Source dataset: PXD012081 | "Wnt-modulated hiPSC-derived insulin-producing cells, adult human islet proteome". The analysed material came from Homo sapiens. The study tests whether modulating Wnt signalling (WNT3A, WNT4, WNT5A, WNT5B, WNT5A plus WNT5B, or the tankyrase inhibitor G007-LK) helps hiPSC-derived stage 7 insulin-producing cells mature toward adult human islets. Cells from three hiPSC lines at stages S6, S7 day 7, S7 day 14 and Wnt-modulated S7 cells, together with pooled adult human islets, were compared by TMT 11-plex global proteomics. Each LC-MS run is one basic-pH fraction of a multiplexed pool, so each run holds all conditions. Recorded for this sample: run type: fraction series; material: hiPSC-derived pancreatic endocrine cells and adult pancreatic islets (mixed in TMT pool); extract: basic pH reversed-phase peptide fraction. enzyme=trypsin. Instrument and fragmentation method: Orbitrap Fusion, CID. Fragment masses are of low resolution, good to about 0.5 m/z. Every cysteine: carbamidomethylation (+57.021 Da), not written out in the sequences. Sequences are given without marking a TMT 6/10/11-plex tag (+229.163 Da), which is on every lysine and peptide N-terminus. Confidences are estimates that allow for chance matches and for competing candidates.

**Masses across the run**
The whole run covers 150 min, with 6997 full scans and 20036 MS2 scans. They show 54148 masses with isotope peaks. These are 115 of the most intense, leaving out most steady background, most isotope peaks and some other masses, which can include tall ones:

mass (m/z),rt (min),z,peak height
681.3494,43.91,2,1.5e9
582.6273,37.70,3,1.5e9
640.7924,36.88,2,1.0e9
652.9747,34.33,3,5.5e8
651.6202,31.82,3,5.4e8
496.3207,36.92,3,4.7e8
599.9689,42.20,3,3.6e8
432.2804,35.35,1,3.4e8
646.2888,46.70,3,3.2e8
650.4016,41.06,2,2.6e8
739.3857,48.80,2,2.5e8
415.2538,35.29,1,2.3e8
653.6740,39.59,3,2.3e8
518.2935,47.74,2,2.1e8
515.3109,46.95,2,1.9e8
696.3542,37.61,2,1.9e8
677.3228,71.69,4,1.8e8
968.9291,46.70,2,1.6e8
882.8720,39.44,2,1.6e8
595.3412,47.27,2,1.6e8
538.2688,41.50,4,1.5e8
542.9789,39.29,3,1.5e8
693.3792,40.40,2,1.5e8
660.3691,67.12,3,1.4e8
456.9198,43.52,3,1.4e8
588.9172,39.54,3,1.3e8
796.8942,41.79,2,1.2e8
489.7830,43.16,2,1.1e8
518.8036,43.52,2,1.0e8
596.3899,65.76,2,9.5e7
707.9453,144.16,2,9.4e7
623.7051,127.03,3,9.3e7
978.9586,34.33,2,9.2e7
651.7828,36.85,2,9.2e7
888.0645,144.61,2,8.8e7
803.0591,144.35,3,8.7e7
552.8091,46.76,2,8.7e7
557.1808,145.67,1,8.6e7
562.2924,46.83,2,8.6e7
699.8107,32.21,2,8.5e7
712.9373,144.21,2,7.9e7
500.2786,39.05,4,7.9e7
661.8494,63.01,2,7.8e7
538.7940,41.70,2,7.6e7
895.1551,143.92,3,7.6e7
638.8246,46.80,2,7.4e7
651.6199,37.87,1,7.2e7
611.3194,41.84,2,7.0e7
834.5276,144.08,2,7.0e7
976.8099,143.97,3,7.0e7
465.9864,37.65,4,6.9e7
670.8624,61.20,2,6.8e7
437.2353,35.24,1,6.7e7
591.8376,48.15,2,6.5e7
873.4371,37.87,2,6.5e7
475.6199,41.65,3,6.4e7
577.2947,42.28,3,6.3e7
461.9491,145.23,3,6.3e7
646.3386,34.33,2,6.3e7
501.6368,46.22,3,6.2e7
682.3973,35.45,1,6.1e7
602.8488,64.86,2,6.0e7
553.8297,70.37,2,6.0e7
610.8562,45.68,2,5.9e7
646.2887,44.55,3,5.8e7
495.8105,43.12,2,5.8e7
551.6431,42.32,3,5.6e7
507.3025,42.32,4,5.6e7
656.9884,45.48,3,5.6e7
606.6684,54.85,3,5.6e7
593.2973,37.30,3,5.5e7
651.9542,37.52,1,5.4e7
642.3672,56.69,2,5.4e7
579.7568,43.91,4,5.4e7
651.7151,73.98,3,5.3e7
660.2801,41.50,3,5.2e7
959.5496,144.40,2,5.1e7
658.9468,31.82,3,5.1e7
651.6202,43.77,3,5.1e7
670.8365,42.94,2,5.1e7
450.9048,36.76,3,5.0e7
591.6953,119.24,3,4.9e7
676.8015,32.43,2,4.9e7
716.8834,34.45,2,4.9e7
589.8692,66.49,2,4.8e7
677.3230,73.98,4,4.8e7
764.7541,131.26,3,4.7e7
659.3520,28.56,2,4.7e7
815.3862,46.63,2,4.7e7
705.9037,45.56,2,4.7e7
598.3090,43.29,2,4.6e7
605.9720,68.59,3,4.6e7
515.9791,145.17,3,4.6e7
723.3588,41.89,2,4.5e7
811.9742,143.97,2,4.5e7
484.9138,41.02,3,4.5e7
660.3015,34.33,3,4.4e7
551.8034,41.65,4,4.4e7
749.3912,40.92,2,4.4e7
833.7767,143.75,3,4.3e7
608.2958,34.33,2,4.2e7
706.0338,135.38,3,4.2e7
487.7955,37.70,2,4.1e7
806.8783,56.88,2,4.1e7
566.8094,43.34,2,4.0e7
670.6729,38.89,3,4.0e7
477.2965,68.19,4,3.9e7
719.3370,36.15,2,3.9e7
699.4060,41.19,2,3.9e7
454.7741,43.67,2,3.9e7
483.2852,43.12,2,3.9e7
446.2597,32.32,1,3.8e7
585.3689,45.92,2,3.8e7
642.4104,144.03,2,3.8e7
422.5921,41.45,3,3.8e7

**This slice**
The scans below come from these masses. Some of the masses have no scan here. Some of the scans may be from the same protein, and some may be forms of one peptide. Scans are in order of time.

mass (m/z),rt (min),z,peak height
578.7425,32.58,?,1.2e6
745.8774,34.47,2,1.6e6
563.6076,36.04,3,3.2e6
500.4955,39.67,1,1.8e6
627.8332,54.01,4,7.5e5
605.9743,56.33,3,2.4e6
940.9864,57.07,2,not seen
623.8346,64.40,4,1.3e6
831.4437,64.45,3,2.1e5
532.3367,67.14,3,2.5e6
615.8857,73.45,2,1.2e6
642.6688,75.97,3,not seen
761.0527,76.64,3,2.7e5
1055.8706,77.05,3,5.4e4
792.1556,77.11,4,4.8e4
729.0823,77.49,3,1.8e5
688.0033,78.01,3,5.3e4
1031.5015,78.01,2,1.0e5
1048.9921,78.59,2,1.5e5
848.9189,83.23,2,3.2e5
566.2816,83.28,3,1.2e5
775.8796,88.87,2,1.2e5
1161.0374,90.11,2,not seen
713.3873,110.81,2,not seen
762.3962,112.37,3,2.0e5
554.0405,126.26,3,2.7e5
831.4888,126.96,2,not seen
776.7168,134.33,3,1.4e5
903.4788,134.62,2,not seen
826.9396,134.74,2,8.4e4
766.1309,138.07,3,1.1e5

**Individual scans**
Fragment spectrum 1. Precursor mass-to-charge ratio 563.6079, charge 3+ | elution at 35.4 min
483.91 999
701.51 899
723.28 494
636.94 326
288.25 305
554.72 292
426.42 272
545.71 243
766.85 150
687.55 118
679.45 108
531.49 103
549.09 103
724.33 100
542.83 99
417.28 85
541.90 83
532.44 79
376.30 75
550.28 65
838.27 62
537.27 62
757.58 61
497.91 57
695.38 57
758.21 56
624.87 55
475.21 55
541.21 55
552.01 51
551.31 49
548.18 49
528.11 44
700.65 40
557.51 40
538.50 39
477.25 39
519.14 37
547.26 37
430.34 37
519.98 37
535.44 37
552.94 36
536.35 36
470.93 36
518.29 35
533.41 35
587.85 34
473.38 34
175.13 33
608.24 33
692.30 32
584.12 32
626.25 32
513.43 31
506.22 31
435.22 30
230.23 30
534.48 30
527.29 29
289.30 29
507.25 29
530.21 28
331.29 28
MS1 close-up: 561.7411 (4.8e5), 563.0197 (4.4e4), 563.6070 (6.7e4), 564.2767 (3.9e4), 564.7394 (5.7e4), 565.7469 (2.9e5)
Candidate peptides:
1. TNYN[Deamidated]DRYDEIR, 0.90
Source protein: Large ribosomal subunit protein eL8 (RPL7A, P62424)
Peak annotations: 175.13: y1, 288.25: y2, 331.29: b1, 417.28: y3 or a2, 426.42: y6++, 483.91: y7++, 608.24: b3, 636.94: b8++, 695.38: y5, 701.51: b9++, 723.28: b4, 724.33: b4 isotope, 838.27: b5

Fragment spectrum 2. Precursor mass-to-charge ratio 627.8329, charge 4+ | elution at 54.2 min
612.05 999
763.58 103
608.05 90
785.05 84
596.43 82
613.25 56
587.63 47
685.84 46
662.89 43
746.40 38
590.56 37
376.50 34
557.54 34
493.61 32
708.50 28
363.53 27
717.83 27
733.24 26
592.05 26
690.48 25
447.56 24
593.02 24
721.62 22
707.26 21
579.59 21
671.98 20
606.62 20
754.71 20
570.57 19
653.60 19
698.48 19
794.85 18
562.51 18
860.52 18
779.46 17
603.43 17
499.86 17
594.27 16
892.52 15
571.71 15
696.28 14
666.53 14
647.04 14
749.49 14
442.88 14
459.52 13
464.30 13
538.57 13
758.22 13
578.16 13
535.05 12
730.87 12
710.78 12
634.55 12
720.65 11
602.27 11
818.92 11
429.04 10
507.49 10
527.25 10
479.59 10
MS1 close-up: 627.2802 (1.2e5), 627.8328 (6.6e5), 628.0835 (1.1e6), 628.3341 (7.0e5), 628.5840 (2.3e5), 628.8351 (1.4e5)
Candidate peptides:
1. RPLEMEQQQAYRPEM[Oxidation]K, 0.90
2. RPLEM[Oxidation]EQQQAYRPEMK, 0.10
Localization is not certain.
Source protein: Heterogeneous nuclear ribonucleoprotein U-like protein 1 (HNRNPUL1, Q9BUJ2)
Peak annotations (best match): 596.43: b3

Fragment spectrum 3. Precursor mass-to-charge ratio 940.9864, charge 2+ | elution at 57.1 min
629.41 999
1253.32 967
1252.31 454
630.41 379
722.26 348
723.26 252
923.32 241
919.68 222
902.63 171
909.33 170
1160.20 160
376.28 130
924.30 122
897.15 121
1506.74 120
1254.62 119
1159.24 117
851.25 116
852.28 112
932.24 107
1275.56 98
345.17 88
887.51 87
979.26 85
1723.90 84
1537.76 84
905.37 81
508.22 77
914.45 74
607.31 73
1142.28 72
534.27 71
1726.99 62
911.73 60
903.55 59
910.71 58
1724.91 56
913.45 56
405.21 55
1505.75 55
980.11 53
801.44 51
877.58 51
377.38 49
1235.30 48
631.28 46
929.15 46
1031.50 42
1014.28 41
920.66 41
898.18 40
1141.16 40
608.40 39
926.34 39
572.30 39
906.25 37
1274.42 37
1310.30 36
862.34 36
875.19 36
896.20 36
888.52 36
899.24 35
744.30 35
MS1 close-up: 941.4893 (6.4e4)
Candidate peptides:
1. DYVDEQTGDGPVK, 0.99
Source protein: Syndetin (VPS50, Q96JG6)
Peak annotations: 345.17: b1, 376.28: y1, 508.22: b2, 572.30: y3, 607.31: b3, 629.41: y4, 630.41: y4 isotope, 722.26: b4, 744.30: y5, 801.44: y6, 851.25: b5, 902.63: y7, 903.55: y7 isotope, 932.24: p-H2O++, 979.26: b6, 980.11: b6 isotope, 1159.24: y9, 1235.30: b9-NH3, 1252.31: b9, 1274.42: y10, 1505.75: b12

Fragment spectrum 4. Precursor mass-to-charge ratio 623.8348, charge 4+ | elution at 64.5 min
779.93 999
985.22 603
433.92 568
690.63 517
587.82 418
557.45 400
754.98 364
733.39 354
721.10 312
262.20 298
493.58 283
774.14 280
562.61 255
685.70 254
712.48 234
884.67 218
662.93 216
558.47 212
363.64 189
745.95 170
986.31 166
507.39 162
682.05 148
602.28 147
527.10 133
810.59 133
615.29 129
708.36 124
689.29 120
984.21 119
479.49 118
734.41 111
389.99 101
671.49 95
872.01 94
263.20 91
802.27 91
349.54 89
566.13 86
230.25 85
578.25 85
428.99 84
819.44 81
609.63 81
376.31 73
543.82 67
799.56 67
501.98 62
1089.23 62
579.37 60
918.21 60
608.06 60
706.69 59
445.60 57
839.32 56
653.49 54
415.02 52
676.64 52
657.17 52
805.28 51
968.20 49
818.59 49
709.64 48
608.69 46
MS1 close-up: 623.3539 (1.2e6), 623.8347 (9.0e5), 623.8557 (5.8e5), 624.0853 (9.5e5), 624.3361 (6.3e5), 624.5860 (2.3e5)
Candidate peptides:
1. RPLEMEQQQAYRPEMK, 0.99
Source protein: Heterogeneous nuclear ribonucleoprotein U-like protein 1 (HNRNPUL1, Q9BUJ2)
Peak annotations: 376.31: y1, 428.99: b5++, 493.58: b6++, 507.39: y2, 557.45: b7++, 662.93: b14+++, 685.70: b9++, 690.63: y9++, 708.36: b4-NH3, 721.10: b10++, 733.39: y4, 734.41: y4 isotope, 802.27: b11++, 884.67: y12++

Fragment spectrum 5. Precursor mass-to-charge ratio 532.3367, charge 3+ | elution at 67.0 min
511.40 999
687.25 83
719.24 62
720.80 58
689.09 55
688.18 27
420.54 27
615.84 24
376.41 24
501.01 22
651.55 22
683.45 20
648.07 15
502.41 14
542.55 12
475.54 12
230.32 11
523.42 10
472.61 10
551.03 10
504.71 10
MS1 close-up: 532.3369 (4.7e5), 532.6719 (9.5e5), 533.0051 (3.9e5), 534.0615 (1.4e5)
Candidate peptides:
1. AFM[Oxidation]GPLKK, 0.90
Source protein: Large ribosomal subunit protein uL3 (RPL3, P39023)
Peak annotations: 376.41: y1, 501.01: y5++

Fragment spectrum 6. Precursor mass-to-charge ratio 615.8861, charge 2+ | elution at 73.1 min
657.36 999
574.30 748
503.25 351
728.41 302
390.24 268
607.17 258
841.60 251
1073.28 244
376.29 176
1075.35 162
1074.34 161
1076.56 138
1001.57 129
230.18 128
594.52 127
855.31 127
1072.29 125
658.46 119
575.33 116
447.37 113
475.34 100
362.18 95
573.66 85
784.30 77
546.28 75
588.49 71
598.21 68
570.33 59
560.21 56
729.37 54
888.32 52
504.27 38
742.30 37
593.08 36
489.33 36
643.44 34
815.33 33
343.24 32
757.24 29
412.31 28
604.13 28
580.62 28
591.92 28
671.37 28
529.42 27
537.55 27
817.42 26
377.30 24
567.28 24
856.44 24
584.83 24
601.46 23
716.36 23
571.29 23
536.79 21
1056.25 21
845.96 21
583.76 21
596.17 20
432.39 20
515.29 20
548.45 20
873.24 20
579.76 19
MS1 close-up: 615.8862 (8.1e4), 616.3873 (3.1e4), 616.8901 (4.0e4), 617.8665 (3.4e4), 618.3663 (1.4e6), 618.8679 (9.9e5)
Candidate peptides:
1. MAAAPALK, 0.99
Source protein: Alpha-mannosidase 2C1 (MAN2C1, Q9NTJ4)
Peak annotations: 376.29: y1, 377.30: y1 isotope, 475.34: a3, 489.33: y2, 503.25: b3, 504.27: b3 isotope, 546.28: a4, 560.21: y3, 574.30: b4, 575.33: b4 isotope, 607.17: p-H2O++, 657.36: y4, 658.46: y4 isotope, 671.37: b5, 728.41: y5, 729.37: y5 isotope, 742.30: b6, 855.31: b7, 856.44: b7 isotope

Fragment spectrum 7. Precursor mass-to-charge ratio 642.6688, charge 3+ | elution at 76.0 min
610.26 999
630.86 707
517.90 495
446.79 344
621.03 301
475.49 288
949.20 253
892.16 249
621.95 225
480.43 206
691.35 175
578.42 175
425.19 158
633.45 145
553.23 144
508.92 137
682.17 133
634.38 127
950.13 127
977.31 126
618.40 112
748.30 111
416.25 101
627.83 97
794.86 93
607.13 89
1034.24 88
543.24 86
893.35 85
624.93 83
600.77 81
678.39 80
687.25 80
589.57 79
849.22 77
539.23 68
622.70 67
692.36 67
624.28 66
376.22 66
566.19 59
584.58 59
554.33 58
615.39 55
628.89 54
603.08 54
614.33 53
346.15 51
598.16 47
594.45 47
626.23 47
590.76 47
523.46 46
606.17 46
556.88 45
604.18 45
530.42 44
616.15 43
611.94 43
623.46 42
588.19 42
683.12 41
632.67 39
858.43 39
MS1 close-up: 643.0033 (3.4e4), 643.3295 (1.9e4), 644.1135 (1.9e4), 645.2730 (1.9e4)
Candidate peptides:
1. NAYIGTQGPLENTYR, 0.99
Source protein: Tyrosine-protein phosphatase non-receptor type 9 (PTPN9, P43378)
Peak annotations: 446.79: y7++, 475.49: y8++, 480.43: b7-H2O++, 508.92: b8-H2O++, 517.90: b8++, 539.23: y9++, 553.23: y4, 554.33: y4 isotope, 566.19: b9++, 618.40: y11++, 622.70: b10++, 678.39: b11-H2O++, 682.17: y5, 683.12: y5 isotope, 687.25: b11++, 691.35: b4, 692.36: b4 isotope, 748.30: b5, 794.86: b13++, 849.22: b6, 892.16: y7, 893.35: y7 isotope, 949.20: y8, 950.13: y8 isotope, 977.31: b7, 1034.24: b8

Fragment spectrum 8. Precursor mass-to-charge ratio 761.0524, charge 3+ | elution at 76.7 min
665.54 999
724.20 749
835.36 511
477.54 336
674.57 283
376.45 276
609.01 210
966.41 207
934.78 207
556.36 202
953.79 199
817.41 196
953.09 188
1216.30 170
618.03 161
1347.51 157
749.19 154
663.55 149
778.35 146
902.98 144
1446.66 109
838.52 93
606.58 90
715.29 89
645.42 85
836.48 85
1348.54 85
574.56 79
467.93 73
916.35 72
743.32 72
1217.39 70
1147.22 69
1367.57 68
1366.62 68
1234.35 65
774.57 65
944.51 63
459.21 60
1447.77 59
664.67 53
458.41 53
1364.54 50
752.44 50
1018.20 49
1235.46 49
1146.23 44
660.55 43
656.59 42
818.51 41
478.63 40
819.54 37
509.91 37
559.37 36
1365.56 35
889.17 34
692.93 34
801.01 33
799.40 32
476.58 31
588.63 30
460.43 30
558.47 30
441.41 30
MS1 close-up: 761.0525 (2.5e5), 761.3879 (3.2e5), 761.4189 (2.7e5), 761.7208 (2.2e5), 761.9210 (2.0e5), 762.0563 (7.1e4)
Candidate peptides:
1. ISQSEDEESIVGDGETK, 0.99
Source protein: Stannin (SNN, O75324)
Peak annotations: 376.45: y1, 467.93: y7++, 477.54: y2, 478.63: y2 isotope, 558.47: b3, 574.56: b8++, 606.58: y3, 609.01: b9-H2O++, 618.03: b9++, 645.42: b4, 663.55: y4, 664.67: y4 isotope, 665.54: b10-H2O++, 674.57: b10++, 715.29: b11-H2O++, 724.20: b11++, 752.44: b12++, 774.57: b5, 778.35: y5, 801.01: b13-H2O++, 817.41: y6-H2O, 835.36: y6, 836.48: y6 isotope, 838.52: b14++, 902.98: b15++, 934.78: y7, 944.51: b16-H2O++, 953.79: b16++, 1347.51: b10, 1348.54: b10 isotope, 1446.66: b11, 1447.77: b11 isotope

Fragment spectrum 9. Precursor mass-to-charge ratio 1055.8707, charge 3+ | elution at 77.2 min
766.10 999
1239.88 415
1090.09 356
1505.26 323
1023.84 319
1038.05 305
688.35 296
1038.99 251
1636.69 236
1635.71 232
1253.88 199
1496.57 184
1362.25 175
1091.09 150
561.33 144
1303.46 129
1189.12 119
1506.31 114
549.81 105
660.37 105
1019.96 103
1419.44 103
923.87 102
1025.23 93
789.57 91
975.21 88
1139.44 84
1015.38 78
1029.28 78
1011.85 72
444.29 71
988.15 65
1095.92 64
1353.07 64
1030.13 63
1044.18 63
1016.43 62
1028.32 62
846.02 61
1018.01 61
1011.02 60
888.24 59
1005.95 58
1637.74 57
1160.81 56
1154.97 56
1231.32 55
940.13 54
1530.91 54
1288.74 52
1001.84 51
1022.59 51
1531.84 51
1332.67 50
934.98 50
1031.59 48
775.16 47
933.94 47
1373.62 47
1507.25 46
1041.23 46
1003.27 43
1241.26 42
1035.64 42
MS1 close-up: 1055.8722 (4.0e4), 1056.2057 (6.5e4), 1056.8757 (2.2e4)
Candidate peptides:
1. VDEDSAEDTQSNDGKEVVEVGQK, 0.99
Source protein: STE20-like serine/threonine-protein kinase (SLK, Q9H2G2)
Peak annotations: 444.29: b2, 561.33: y3, 660.37: y4, 688.35: b4, 766.10: y10++, 789.57: y5, 923.87: y13++, 988.15: y14++, 1090.09: b16++, 1139.44: b17++, 1160.81: y17++, 1189.12: b18++, 1239.88: y19++, 1253.88: b19++, 1303.46: b20++, 1419.44: y22++, 1530.91: y10, 1531.84: y10 isotope, 1635.71: b13, 1636.69: b13 isotope

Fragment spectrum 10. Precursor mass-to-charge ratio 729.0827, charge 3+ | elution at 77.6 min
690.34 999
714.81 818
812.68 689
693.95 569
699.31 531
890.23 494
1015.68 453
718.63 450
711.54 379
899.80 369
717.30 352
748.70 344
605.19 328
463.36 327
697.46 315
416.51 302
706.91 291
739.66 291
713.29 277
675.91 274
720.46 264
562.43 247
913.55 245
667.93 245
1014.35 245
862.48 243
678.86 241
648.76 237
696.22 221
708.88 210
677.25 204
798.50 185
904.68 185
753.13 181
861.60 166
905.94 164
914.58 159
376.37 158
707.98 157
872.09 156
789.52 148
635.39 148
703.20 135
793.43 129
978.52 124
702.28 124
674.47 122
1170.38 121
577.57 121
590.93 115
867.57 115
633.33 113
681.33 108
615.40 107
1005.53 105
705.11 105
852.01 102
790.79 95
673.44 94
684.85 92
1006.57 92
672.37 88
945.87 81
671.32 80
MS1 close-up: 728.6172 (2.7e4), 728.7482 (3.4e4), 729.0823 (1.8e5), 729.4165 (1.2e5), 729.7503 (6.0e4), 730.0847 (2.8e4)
Candidate peptides:
1. EKDTFESTVQVSK, 0.99
Source protein: Phosphatidylinositol-3,5-bisphosphate 3-phosphatase MTMR14 (MTMR14, Q8NCE2)
Peak annotations: 376.37: y1, 416.51: b3++, 463.36: y2, 562.43: y3, 605.19: b6++, 672.37: y4-H2O, 690.34: y4, 699.31: b8++, 748.70: b9++, 789.52: y5, 812.68: b10++

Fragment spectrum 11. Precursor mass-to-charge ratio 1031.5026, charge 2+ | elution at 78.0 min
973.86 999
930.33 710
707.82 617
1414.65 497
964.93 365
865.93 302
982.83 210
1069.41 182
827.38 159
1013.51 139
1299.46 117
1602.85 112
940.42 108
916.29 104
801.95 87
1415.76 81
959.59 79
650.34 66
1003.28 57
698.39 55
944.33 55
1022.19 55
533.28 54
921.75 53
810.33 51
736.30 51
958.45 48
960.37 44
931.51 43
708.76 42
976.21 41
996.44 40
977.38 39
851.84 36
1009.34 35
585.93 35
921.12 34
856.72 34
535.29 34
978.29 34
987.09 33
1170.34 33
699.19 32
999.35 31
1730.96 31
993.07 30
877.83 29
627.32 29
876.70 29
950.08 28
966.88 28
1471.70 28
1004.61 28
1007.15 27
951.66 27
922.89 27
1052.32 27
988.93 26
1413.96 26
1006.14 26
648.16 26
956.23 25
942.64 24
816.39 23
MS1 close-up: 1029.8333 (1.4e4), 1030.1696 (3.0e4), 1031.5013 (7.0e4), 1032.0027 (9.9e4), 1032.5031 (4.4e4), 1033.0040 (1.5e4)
Candidate peptides:
1. RQLAELETEDGMQESP, 0.99
Source protein: Myotubularin-related protein 9 (MTMR9, Q96QG7)
Peak annotations: 627.32: b3, 648.16: y6, 698.39: b4, 707.82: b10++, 801.95: b12++, 810.33: b5-NH3, 827.38: b5, 865.93: b13++, 930.33: b14++, 940.42: b6, 964.93: b15-H2O++, 973.86: b15++, 976.21: y9-NH3, 1069.41: b7, 1299.46: b9, 1414.65: b10, 1415.76: b10 isotope, 1471.70: b11, 1602.85: b12, 1730.96: b13

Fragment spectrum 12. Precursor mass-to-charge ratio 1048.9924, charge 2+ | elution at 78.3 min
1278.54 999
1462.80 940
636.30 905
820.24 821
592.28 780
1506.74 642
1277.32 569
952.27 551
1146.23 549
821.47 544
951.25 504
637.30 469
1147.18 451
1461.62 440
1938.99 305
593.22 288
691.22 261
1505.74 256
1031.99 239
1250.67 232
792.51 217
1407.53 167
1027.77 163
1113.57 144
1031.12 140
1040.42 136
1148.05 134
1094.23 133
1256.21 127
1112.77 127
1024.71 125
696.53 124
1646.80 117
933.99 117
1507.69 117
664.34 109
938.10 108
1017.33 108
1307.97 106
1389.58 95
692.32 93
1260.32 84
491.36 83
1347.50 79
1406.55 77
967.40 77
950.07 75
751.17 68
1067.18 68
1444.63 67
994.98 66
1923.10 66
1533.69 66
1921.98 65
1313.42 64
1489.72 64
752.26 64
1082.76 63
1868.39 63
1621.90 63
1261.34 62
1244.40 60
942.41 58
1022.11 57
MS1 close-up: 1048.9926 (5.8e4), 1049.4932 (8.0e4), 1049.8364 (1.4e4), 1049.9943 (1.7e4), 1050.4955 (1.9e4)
Candidate peptides:
1. SCDVEPNDTVDALYNR, 0.99
Source protein: Mitochondrial 10-formyltetrahydrofolate dehydrogenase (ALDH1L2, Q3SY69)
Peak annotations: 592.28: b3, 593.22: b3 isotope, 636.30: y5, 637.30: y5 isotope, 691.22: b4, 692.32: b4 isotope, 751.17: y6, 820.24: b5, 951.25: y8, 1031.12: b7, 1146.23: b8, 1147.18: b8 isotope, 1277.32: y11, 1389.58: y12-NH3, 1406.55: y12, 1444.63: b11-NH3, 1461.62: b11, 1505.74: y13

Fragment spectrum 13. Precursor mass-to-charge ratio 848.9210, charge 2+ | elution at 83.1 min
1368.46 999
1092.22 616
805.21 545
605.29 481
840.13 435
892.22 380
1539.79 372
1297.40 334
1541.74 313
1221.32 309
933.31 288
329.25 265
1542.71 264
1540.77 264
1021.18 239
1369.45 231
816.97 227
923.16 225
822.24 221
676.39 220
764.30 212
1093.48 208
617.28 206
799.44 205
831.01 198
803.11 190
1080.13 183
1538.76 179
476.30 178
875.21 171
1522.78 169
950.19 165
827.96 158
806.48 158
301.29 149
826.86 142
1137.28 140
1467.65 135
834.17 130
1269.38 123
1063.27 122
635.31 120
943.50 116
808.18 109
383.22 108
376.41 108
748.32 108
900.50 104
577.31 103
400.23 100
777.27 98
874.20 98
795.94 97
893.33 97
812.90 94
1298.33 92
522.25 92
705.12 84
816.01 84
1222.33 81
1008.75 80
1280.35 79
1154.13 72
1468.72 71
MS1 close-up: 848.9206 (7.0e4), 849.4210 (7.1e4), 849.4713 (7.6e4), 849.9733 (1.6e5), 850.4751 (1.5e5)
Candidate peptides:
1. VFEAEQFGCPQR, 0.99
Source protein: Folliculin (FLCN, Q8NFG4)
Peak annotations: 329.25: b1, 400.23: y3, 476.30: b2, 577.31: a3, 605.29: b3, 617.28: y5, 676.39: b4, 764.30: y6, 777.27: a5, 805.21: b5, 840.13: p-H2O++, 875.21: y7-NH3, 892.22: y7, 893.33: y7 isotope, 933.31: b6, 1021.18: y8, 1063.27: b7-NH3, 1092.22: y9, 1137.28: b8, 1221.32: y10, 1222.33: y10 isotope, 1280.35: b9-NH3, 1297.40: b9, 1298.33: b9 isotope, 1368.46: y11, 1369.45: y11 isotope

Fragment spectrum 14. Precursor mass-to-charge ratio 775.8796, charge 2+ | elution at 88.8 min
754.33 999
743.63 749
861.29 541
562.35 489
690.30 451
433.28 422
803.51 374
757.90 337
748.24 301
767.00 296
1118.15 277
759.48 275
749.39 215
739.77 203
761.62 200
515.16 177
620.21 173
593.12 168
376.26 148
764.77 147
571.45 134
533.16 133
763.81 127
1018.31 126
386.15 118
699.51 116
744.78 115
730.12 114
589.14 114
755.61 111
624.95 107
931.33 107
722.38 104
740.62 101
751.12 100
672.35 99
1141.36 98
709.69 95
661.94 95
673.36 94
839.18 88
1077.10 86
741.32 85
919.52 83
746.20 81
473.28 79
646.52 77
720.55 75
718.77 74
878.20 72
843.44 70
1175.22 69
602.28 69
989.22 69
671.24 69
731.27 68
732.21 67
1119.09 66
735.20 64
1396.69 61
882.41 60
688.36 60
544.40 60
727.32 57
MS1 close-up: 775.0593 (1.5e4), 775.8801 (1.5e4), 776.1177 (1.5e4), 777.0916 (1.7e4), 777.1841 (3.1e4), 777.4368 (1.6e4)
Candidate peptides: not identified

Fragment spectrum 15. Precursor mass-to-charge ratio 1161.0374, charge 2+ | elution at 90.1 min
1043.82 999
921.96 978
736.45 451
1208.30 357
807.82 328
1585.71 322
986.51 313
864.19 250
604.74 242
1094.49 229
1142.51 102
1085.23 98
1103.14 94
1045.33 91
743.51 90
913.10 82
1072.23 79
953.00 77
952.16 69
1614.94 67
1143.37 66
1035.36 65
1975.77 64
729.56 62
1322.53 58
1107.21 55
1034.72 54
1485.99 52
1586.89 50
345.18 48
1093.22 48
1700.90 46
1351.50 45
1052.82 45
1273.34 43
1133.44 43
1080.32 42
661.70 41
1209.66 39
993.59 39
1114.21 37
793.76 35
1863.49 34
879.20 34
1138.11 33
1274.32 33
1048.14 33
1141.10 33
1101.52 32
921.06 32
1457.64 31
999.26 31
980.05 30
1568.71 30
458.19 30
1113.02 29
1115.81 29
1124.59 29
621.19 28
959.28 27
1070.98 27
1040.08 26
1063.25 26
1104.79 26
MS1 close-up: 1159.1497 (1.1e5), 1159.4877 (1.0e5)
Candidate peptides:
1. DIYDKDNYELDEDTD, 0.99
Source protein: Zinc finger MYM-type protein 2 (ZMYM2, Q9UBW7)
Peak annotations: 345.18: b1, 458.19: b2, 621.19: b3, 736.45: b4, 743.51: b8++, 807.82: b9++, 913.10: b11-H2O++, 921.96: b11++, 986.51: b12++, 999.26: y8, 1043.82: b13++, 1094.49: b14++, 1322.53: b7, 1485.99: b8, 1568.71: y11-NH3, 1585.71: y11, 1614.94: b9, 1700.90: y12

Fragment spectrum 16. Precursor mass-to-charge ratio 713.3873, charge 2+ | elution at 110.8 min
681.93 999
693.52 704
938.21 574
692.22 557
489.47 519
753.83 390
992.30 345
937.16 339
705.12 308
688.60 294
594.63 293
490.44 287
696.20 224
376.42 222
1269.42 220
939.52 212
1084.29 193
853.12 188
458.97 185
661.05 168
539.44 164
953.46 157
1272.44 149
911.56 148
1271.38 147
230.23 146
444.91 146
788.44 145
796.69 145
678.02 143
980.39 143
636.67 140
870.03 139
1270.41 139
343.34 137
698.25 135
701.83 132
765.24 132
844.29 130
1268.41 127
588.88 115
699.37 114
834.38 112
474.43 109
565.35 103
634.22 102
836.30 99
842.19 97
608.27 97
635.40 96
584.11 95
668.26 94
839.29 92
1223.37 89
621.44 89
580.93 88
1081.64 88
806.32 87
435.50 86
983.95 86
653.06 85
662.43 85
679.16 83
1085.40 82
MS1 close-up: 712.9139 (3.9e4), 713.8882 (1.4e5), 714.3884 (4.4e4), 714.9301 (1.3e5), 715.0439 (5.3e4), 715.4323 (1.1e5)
Candidate peptides:
1. LMCMGDIK, 0.90
Source protein: E3 ubiquitin-protein ligase HECTD1 (HECTD1, Q9ULT8)
Peak annotations: 343.34: b1, 376.42: y1, 474.43: b2, 489.47: y2, 634.22: b3, 765.24: b4, 937.16: b6

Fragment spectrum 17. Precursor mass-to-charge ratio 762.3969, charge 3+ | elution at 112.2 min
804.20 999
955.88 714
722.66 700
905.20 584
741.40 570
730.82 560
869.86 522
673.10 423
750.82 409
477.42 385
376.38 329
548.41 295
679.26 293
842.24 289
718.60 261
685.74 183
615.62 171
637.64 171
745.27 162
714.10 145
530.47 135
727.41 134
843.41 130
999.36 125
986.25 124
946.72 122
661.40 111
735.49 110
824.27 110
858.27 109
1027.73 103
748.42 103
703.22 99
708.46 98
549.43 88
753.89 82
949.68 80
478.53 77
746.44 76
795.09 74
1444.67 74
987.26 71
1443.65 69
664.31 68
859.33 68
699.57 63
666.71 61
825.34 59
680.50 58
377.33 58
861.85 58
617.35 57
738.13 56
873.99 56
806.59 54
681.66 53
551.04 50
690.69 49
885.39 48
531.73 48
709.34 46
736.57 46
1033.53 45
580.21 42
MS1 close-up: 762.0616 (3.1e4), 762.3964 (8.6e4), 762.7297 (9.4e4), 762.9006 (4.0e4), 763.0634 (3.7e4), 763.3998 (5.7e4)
Candidate peptides:
1. CGGLQLQNEDVYMATK, 0.99
Source protein: Mitochondrial 10-formyltetrahydrofolate dehydrogenase (ALDH1L2, Q3SY69)
Peak annotations: 376.38: y1, 377.33: y1 isotope, 477.42: y2, 478.53: y2 isotope, 548.41: y3, 549.43: y3 isotope, 615.62: b9++, 617.35: b4, 661.40: y4-H2O, 673.10: b10++, 679.26: y4, 722.66: b11++, 727.41: b5-H2O, 745.27: b5, 746.44: b5 isotope, 804.20: b12++, 824.27: y5-H2O, 842.24: y5, 843.41: y5 isotope, 858.27: b6, 859.33: b6 isotope, 869.86: b13++, 905.20: b14++, 955.88: b15++, 986.25: b7, 987.26: b7 isotope, 1443.65: b11, 1444.67: b11 isotope

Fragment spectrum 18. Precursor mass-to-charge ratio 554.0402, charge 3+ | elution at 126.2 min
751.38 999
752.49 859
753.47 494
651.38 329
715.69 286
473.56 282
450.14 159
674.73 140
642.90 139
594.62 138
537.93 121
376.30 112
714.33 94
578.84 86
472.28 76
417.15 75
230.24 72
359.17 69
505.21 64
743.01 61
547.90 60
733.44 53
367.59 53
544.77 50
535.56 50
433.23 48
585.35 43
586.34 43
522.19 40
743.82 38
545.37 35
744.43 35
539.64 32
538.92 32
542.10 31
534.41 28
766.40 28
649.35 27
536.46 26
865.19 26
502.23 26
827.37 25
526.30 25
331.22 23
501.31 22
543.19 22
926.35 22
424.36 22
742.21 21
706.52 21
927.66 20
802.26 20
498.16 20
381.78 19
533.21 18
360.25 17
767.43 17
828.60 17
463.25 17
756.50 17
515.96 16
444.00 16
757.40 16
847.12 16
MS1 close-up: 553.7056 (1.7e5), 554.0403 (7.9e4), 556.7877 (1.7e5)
Candidate peptides:
1. ELLEIVKK picked at isotope +1, 0.90
Source protein: S-adenosylmethionine synthase isoform type-2 (MAT2A, P31153)
Peak annotations: 331.22: a1, 376.30: y1, 472.28: b2, 473.56: y4++, 537.93: y5++, 585.35: b3, 594.62: y6++, 642.90: b7++, 651.38: y7++, 714.33: b4, 715.69: y2-H2O, 733.44: y2, 827.37: b5

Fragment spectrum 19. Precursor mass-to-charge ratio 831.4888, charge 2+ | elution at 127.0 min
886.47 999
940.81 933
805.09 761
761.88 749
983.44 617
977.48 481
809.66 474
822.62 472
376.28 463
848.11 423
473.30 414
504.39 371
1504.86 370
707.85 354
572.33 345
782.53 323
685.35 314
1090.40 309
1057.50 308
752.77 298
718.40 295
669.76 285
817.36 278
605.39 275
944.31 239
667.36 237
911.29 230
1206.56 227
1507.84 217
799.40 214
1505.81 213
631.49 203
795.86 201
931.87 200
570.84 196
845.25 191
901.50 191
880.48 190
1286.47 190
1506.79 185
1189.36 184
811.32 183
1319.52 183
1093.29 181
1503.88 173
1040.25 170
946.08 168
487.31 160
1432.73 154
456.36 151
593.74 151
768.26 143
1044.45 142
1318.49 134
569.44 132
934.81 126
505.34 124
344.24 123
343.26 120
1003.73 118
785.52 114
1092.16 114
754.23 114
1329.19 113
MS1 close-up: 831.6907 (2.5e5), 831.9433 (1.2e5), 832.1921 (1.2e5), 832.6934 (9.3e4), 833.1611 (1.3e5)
Candidate peptides:
1. NEVLCVLTQK, 0.99
Source protein: Gasdermin-E (GSDME, O60443)
Peak annotations: 344.24: b1, 376.28: y1, 456.36: b2-NH3, 473.30: b2, 487.31: y2-NH3, 504.39: y2, 505.34: y2 isotope, 572.33: b3, 605.39: y3, 667.36: b4-H2O, 685.35: b4, 718.40: y4, 799.40: y5-H2O, 817.36: y5, 822.62: p-H2O++, 845.25: b5, 944.31: b6, 977.48: y6, 1057.50: b7, 1090.40: y7, 1286.47: b9, 1318.49: y9

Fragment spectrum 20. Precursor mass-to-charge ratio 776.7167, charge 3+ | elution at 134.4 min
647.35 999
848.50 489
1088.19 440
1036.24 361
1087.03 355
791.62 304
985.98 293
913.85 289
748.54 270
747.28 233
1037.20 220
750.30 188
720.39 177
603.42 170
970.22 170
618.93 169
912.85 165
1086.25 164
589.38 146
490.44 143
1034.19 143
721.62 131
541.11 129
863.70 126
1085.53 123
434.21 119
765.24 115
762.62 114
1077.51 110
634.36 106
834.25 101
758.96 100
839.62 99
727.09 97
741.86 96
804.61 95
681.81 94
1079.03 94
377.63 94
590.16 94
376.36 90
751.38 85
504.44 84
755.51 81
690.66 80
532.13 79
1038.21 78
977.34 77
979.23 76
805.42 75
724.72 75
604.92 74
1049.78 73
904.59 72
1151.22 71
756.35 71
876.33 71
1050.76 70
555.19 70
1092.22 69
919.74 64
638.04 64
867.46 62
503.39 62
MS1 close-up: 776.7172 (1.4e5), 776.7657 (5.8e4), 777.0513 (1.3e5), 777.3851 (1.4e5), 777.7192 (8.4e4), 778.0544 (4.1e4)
Candidate peptides:
1. EMIFVGRDDCELMLQSR, 0.99
Source protein: Centrosomal protein of 170 kDa (CEP170, Q5SW79)
Peak annotations: 503.39: y4, 589.38: b8++, 603.42: b3, 634.36: y5, 727.09: b10++, 747.28: y6, 750.30: b4, 751.38: b4 isotope, 791.62: b11++, 863.70: y14++, 876.33: y7, 913.85: b13++, 919.74: y15++, 970.22: b14++, 1034.19: b15++, 1036.24: y8, 1037.20: y8 isotope, 1077.51: b16++

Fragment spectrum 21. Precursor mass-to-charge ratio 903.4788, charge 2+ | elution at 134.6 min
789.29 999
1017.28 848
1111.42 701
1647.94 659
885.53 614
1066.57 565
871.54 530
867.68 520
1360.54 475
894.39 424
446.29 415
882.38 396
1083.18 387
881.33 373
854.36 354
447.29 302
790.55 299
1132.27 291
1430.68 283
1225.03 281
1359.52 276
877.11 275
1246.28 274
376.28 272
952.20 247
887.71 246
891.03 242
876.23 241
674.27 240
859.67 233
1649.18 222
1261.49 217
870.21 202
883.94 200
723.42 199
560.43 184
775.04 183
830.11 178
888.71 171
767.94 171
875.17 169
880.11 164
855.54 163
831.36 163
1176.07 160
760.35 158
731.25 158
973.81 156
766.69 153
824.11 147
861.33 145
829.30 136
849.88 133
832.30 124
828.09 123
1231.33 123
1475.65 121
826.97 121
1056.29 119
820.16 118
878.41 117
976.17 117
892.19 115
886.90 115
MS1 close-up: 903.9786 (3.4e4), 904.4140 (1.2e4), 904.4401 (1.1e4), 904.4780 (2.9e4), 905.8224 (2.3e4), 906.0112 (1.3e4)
Candidate peptides:
1. TDVEDYMYLAK, 0.90
Source protein: Mitochondrial 10-formyltetrahydrofolate dehydrogenase (ALDH1L2, Q3SY69)
Peak annotations: 376.28: y1, 446.29: b2, 560.43: y3, 674.27: b4, 723.42: y4, 789.29: b5, 854.36: y5, 855.54: y5 isotope, 894.39: p-H2O++, 952.20: b6, 1017.28: y6, 1083.18: b7, 1132.27: y7, 1246.28: b8, 1261.49: y8, 1359.52: b9, 1360.54: y9, 1430.68: b10, 1475.65: y10

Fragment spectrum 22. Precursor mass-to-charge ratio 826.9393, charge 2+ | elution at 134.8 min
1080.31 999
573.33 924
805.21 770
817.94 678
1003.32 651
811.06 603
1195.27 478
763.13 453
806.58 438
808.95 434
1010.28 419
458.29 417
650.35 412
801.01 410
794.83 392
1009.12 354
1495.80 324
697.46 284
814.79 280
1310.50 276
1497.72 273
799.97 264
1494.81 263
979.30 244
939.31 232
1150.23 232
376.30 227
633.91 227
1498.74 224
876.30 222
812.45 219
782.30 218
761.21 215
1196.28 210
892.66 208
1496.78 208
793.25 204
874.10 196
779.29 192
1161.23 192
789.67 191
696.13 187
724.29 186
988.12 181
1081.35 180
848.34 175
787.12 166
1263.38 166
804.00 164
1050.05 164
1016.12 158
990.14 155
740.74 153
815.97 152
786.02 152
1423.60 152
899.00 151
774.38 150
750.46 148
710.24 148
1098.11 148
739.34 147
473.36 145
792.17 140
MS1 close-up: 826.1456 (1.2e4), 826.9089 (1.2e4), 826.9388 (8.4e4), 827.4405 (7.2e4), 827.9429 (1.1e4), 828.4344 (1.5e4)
Candidate peptides:
1. LDDTSLEFLQSR, 0.99
Source protein: F-box/LRR-repeat protein 4 (FBXL4, Q9UKA2)
Peak annotations: 458.29: b2, 573.33: b3, 650.35: y5, 761.21: b5, 779.29: y6, 817.94: p-H2O++, 979.30: y8, 1003.32: b7, 1080.31: y9, 1081.35: y9 isotope, 1195.27: y10, 1196.28: y10 isotope, 1263.38: b9, 1310.50: y11

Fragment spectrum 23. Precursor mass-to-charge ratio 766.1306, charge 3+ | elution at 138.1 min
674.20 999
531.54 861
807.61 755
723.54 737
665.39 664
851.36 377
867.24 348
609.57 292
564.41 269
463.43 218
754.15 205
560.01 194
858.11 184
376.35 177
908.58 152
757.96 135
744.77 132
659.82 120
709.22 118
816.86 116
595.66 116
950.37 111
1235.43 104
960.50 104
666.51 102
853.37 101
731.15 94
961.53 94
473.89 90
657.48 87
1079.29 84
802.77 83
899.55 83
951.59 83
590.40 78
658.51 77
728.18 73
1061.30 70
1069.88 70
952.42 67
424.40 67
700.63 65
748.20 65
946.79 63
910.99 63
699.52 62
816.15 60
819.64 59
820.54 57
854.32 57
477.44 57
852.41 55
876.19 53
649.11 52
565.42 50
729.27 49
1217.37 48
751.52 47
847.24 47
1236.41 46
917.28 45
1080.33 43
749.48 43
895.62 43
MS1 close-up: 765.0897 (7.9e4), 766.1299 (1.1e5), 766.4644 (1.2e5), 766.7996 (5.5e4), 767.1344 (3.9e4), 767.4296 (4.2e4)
Candidate peptides:
1. KFIVDGVEVSVTTSK, 0.99
Source protein: STE20-like serine/threonine-protein kinase (SLK, Q9H2G2)
Peak annotations: 376.35: y1, 424.40: b3++, 463.43: y2, 473.89: b4++, 531.54: b5++, 560.01: b6++, 564.41: y3, 565.42: y3 isotope, 609.57: b7++ or y10-H2O++, 665.39: y4, 666.51: y4 isotope, 674.20: b8++, 723.54: b9++, 757.96: b10-H2O++, 807.61: b11-H2O++, 816.86: b11++, 819.64: a3, 851.36: y6, 852.41: y6 isotope, 858.11: b12-H2O++, 867.24: b12++, 908.58: b13-H2O++, 946.79: b4, 950.37: y7

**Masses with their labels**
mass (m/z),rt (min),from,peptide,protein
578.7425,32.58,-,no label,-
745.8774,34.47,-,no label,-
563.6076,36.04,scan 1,TNYN[Deamidated]DRYDEIR,RPL7A
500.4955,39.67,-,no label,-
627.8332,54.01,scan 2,RPLEMEQQQAYRPEM[Oxidation]K (site uncertain),HNRNPUL1
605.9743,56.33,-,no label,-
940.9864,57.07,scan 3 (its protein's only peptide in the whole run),DYVDEQTGDGPVK,VPS50 (rests on one peptide)
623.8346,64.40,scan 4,RPLEMEQQQAYRPEMK,HNRNPUL1
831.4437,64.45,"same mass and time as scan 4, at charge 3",RPLEMEQQQAYRPEMK,HNRNPUL1
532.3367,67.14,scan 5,AFM[Oxidation]GPLKK,RPL3
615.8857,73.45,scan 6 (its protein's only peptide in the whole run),MAAAPALK,MAN2C1 (rests on one peptide)
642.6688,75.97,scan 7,NAYIGTQGPLENTYR,PTPN9
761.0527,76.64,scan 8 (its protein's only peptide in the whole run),ISQSEDEESIVGDGETK,SNN (rests on one peptide)
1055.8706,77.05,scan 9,VDEDSAEDTQSNDGKEVVEVGQK,SLK
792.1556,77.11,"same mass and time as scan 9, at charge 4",VDEDSAEDTQSNDGKEVVEVGQK,SLK
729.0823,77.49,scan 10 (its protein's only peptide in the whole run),EKDTFESTVQVSK,MTMR14 (rests on one peptide)
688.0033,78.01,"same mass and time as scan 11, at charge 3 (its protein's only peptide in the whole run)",RQLAELETEDGMQESP,MTMR9 (rests on one peptide)
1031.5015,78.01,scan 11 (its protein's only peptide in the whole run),RQLAELETEDGMQESP,MTMR9 (rests on one peptide)
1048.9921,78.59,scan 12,SCDVEPNDTVDALYNR,ALDH1L2
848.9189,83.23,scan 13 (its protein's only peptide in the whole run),VFEAEQFGCPQR,FLCN (rests on one peptide)
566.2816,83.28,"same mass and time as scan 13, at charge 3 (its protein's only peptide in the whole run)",VFEAEQFGCPQR,FLCN (rests on one peptide)
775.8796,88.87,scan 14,no label,-
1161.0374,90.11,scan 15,DIYDKDNYELDEDTD,ZMYM2
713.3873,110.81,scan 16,LMCMGDIK,HECTD1
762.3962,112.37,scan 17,CGGLQLQNEDVYMATK,ALDH1L2
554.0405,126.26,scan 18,ELLEIVKK picked at isotope +1,MAT2A
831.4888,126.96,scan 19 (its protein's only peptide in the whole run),NEVLCVLTQK,GSDME (rests on one peptide)
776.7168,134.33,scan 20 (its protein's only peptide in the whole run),EMIFVGRDDCELMLQSR,CEP170 (rests on one peptide)
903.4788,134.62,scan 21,TDVEDYMYLAK,ALDH1L2
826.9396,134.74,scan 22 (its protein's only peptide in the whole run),LDDTSLEFLQSR,FBXL4 (rests on one peptide)
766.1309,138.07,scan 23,KFIVDGVEVSVTTSK,SLK

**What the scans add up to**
- Scans 9 and 23: 2 peptides of STE20-like serine/threonine-protein kinase (SLK, Q9H2G2). These scans cover residues 561-583 and 797-811 of its 1235 residues.
- Scans 12, 17 and 21: 3 peptides of Mitochondrial 10-formyltetrahydrofolate dehydrogenase (ALDH1L2, Q3SY69). These scans cover residues 173-188, 389-404 and 813-823 of its 923 residues.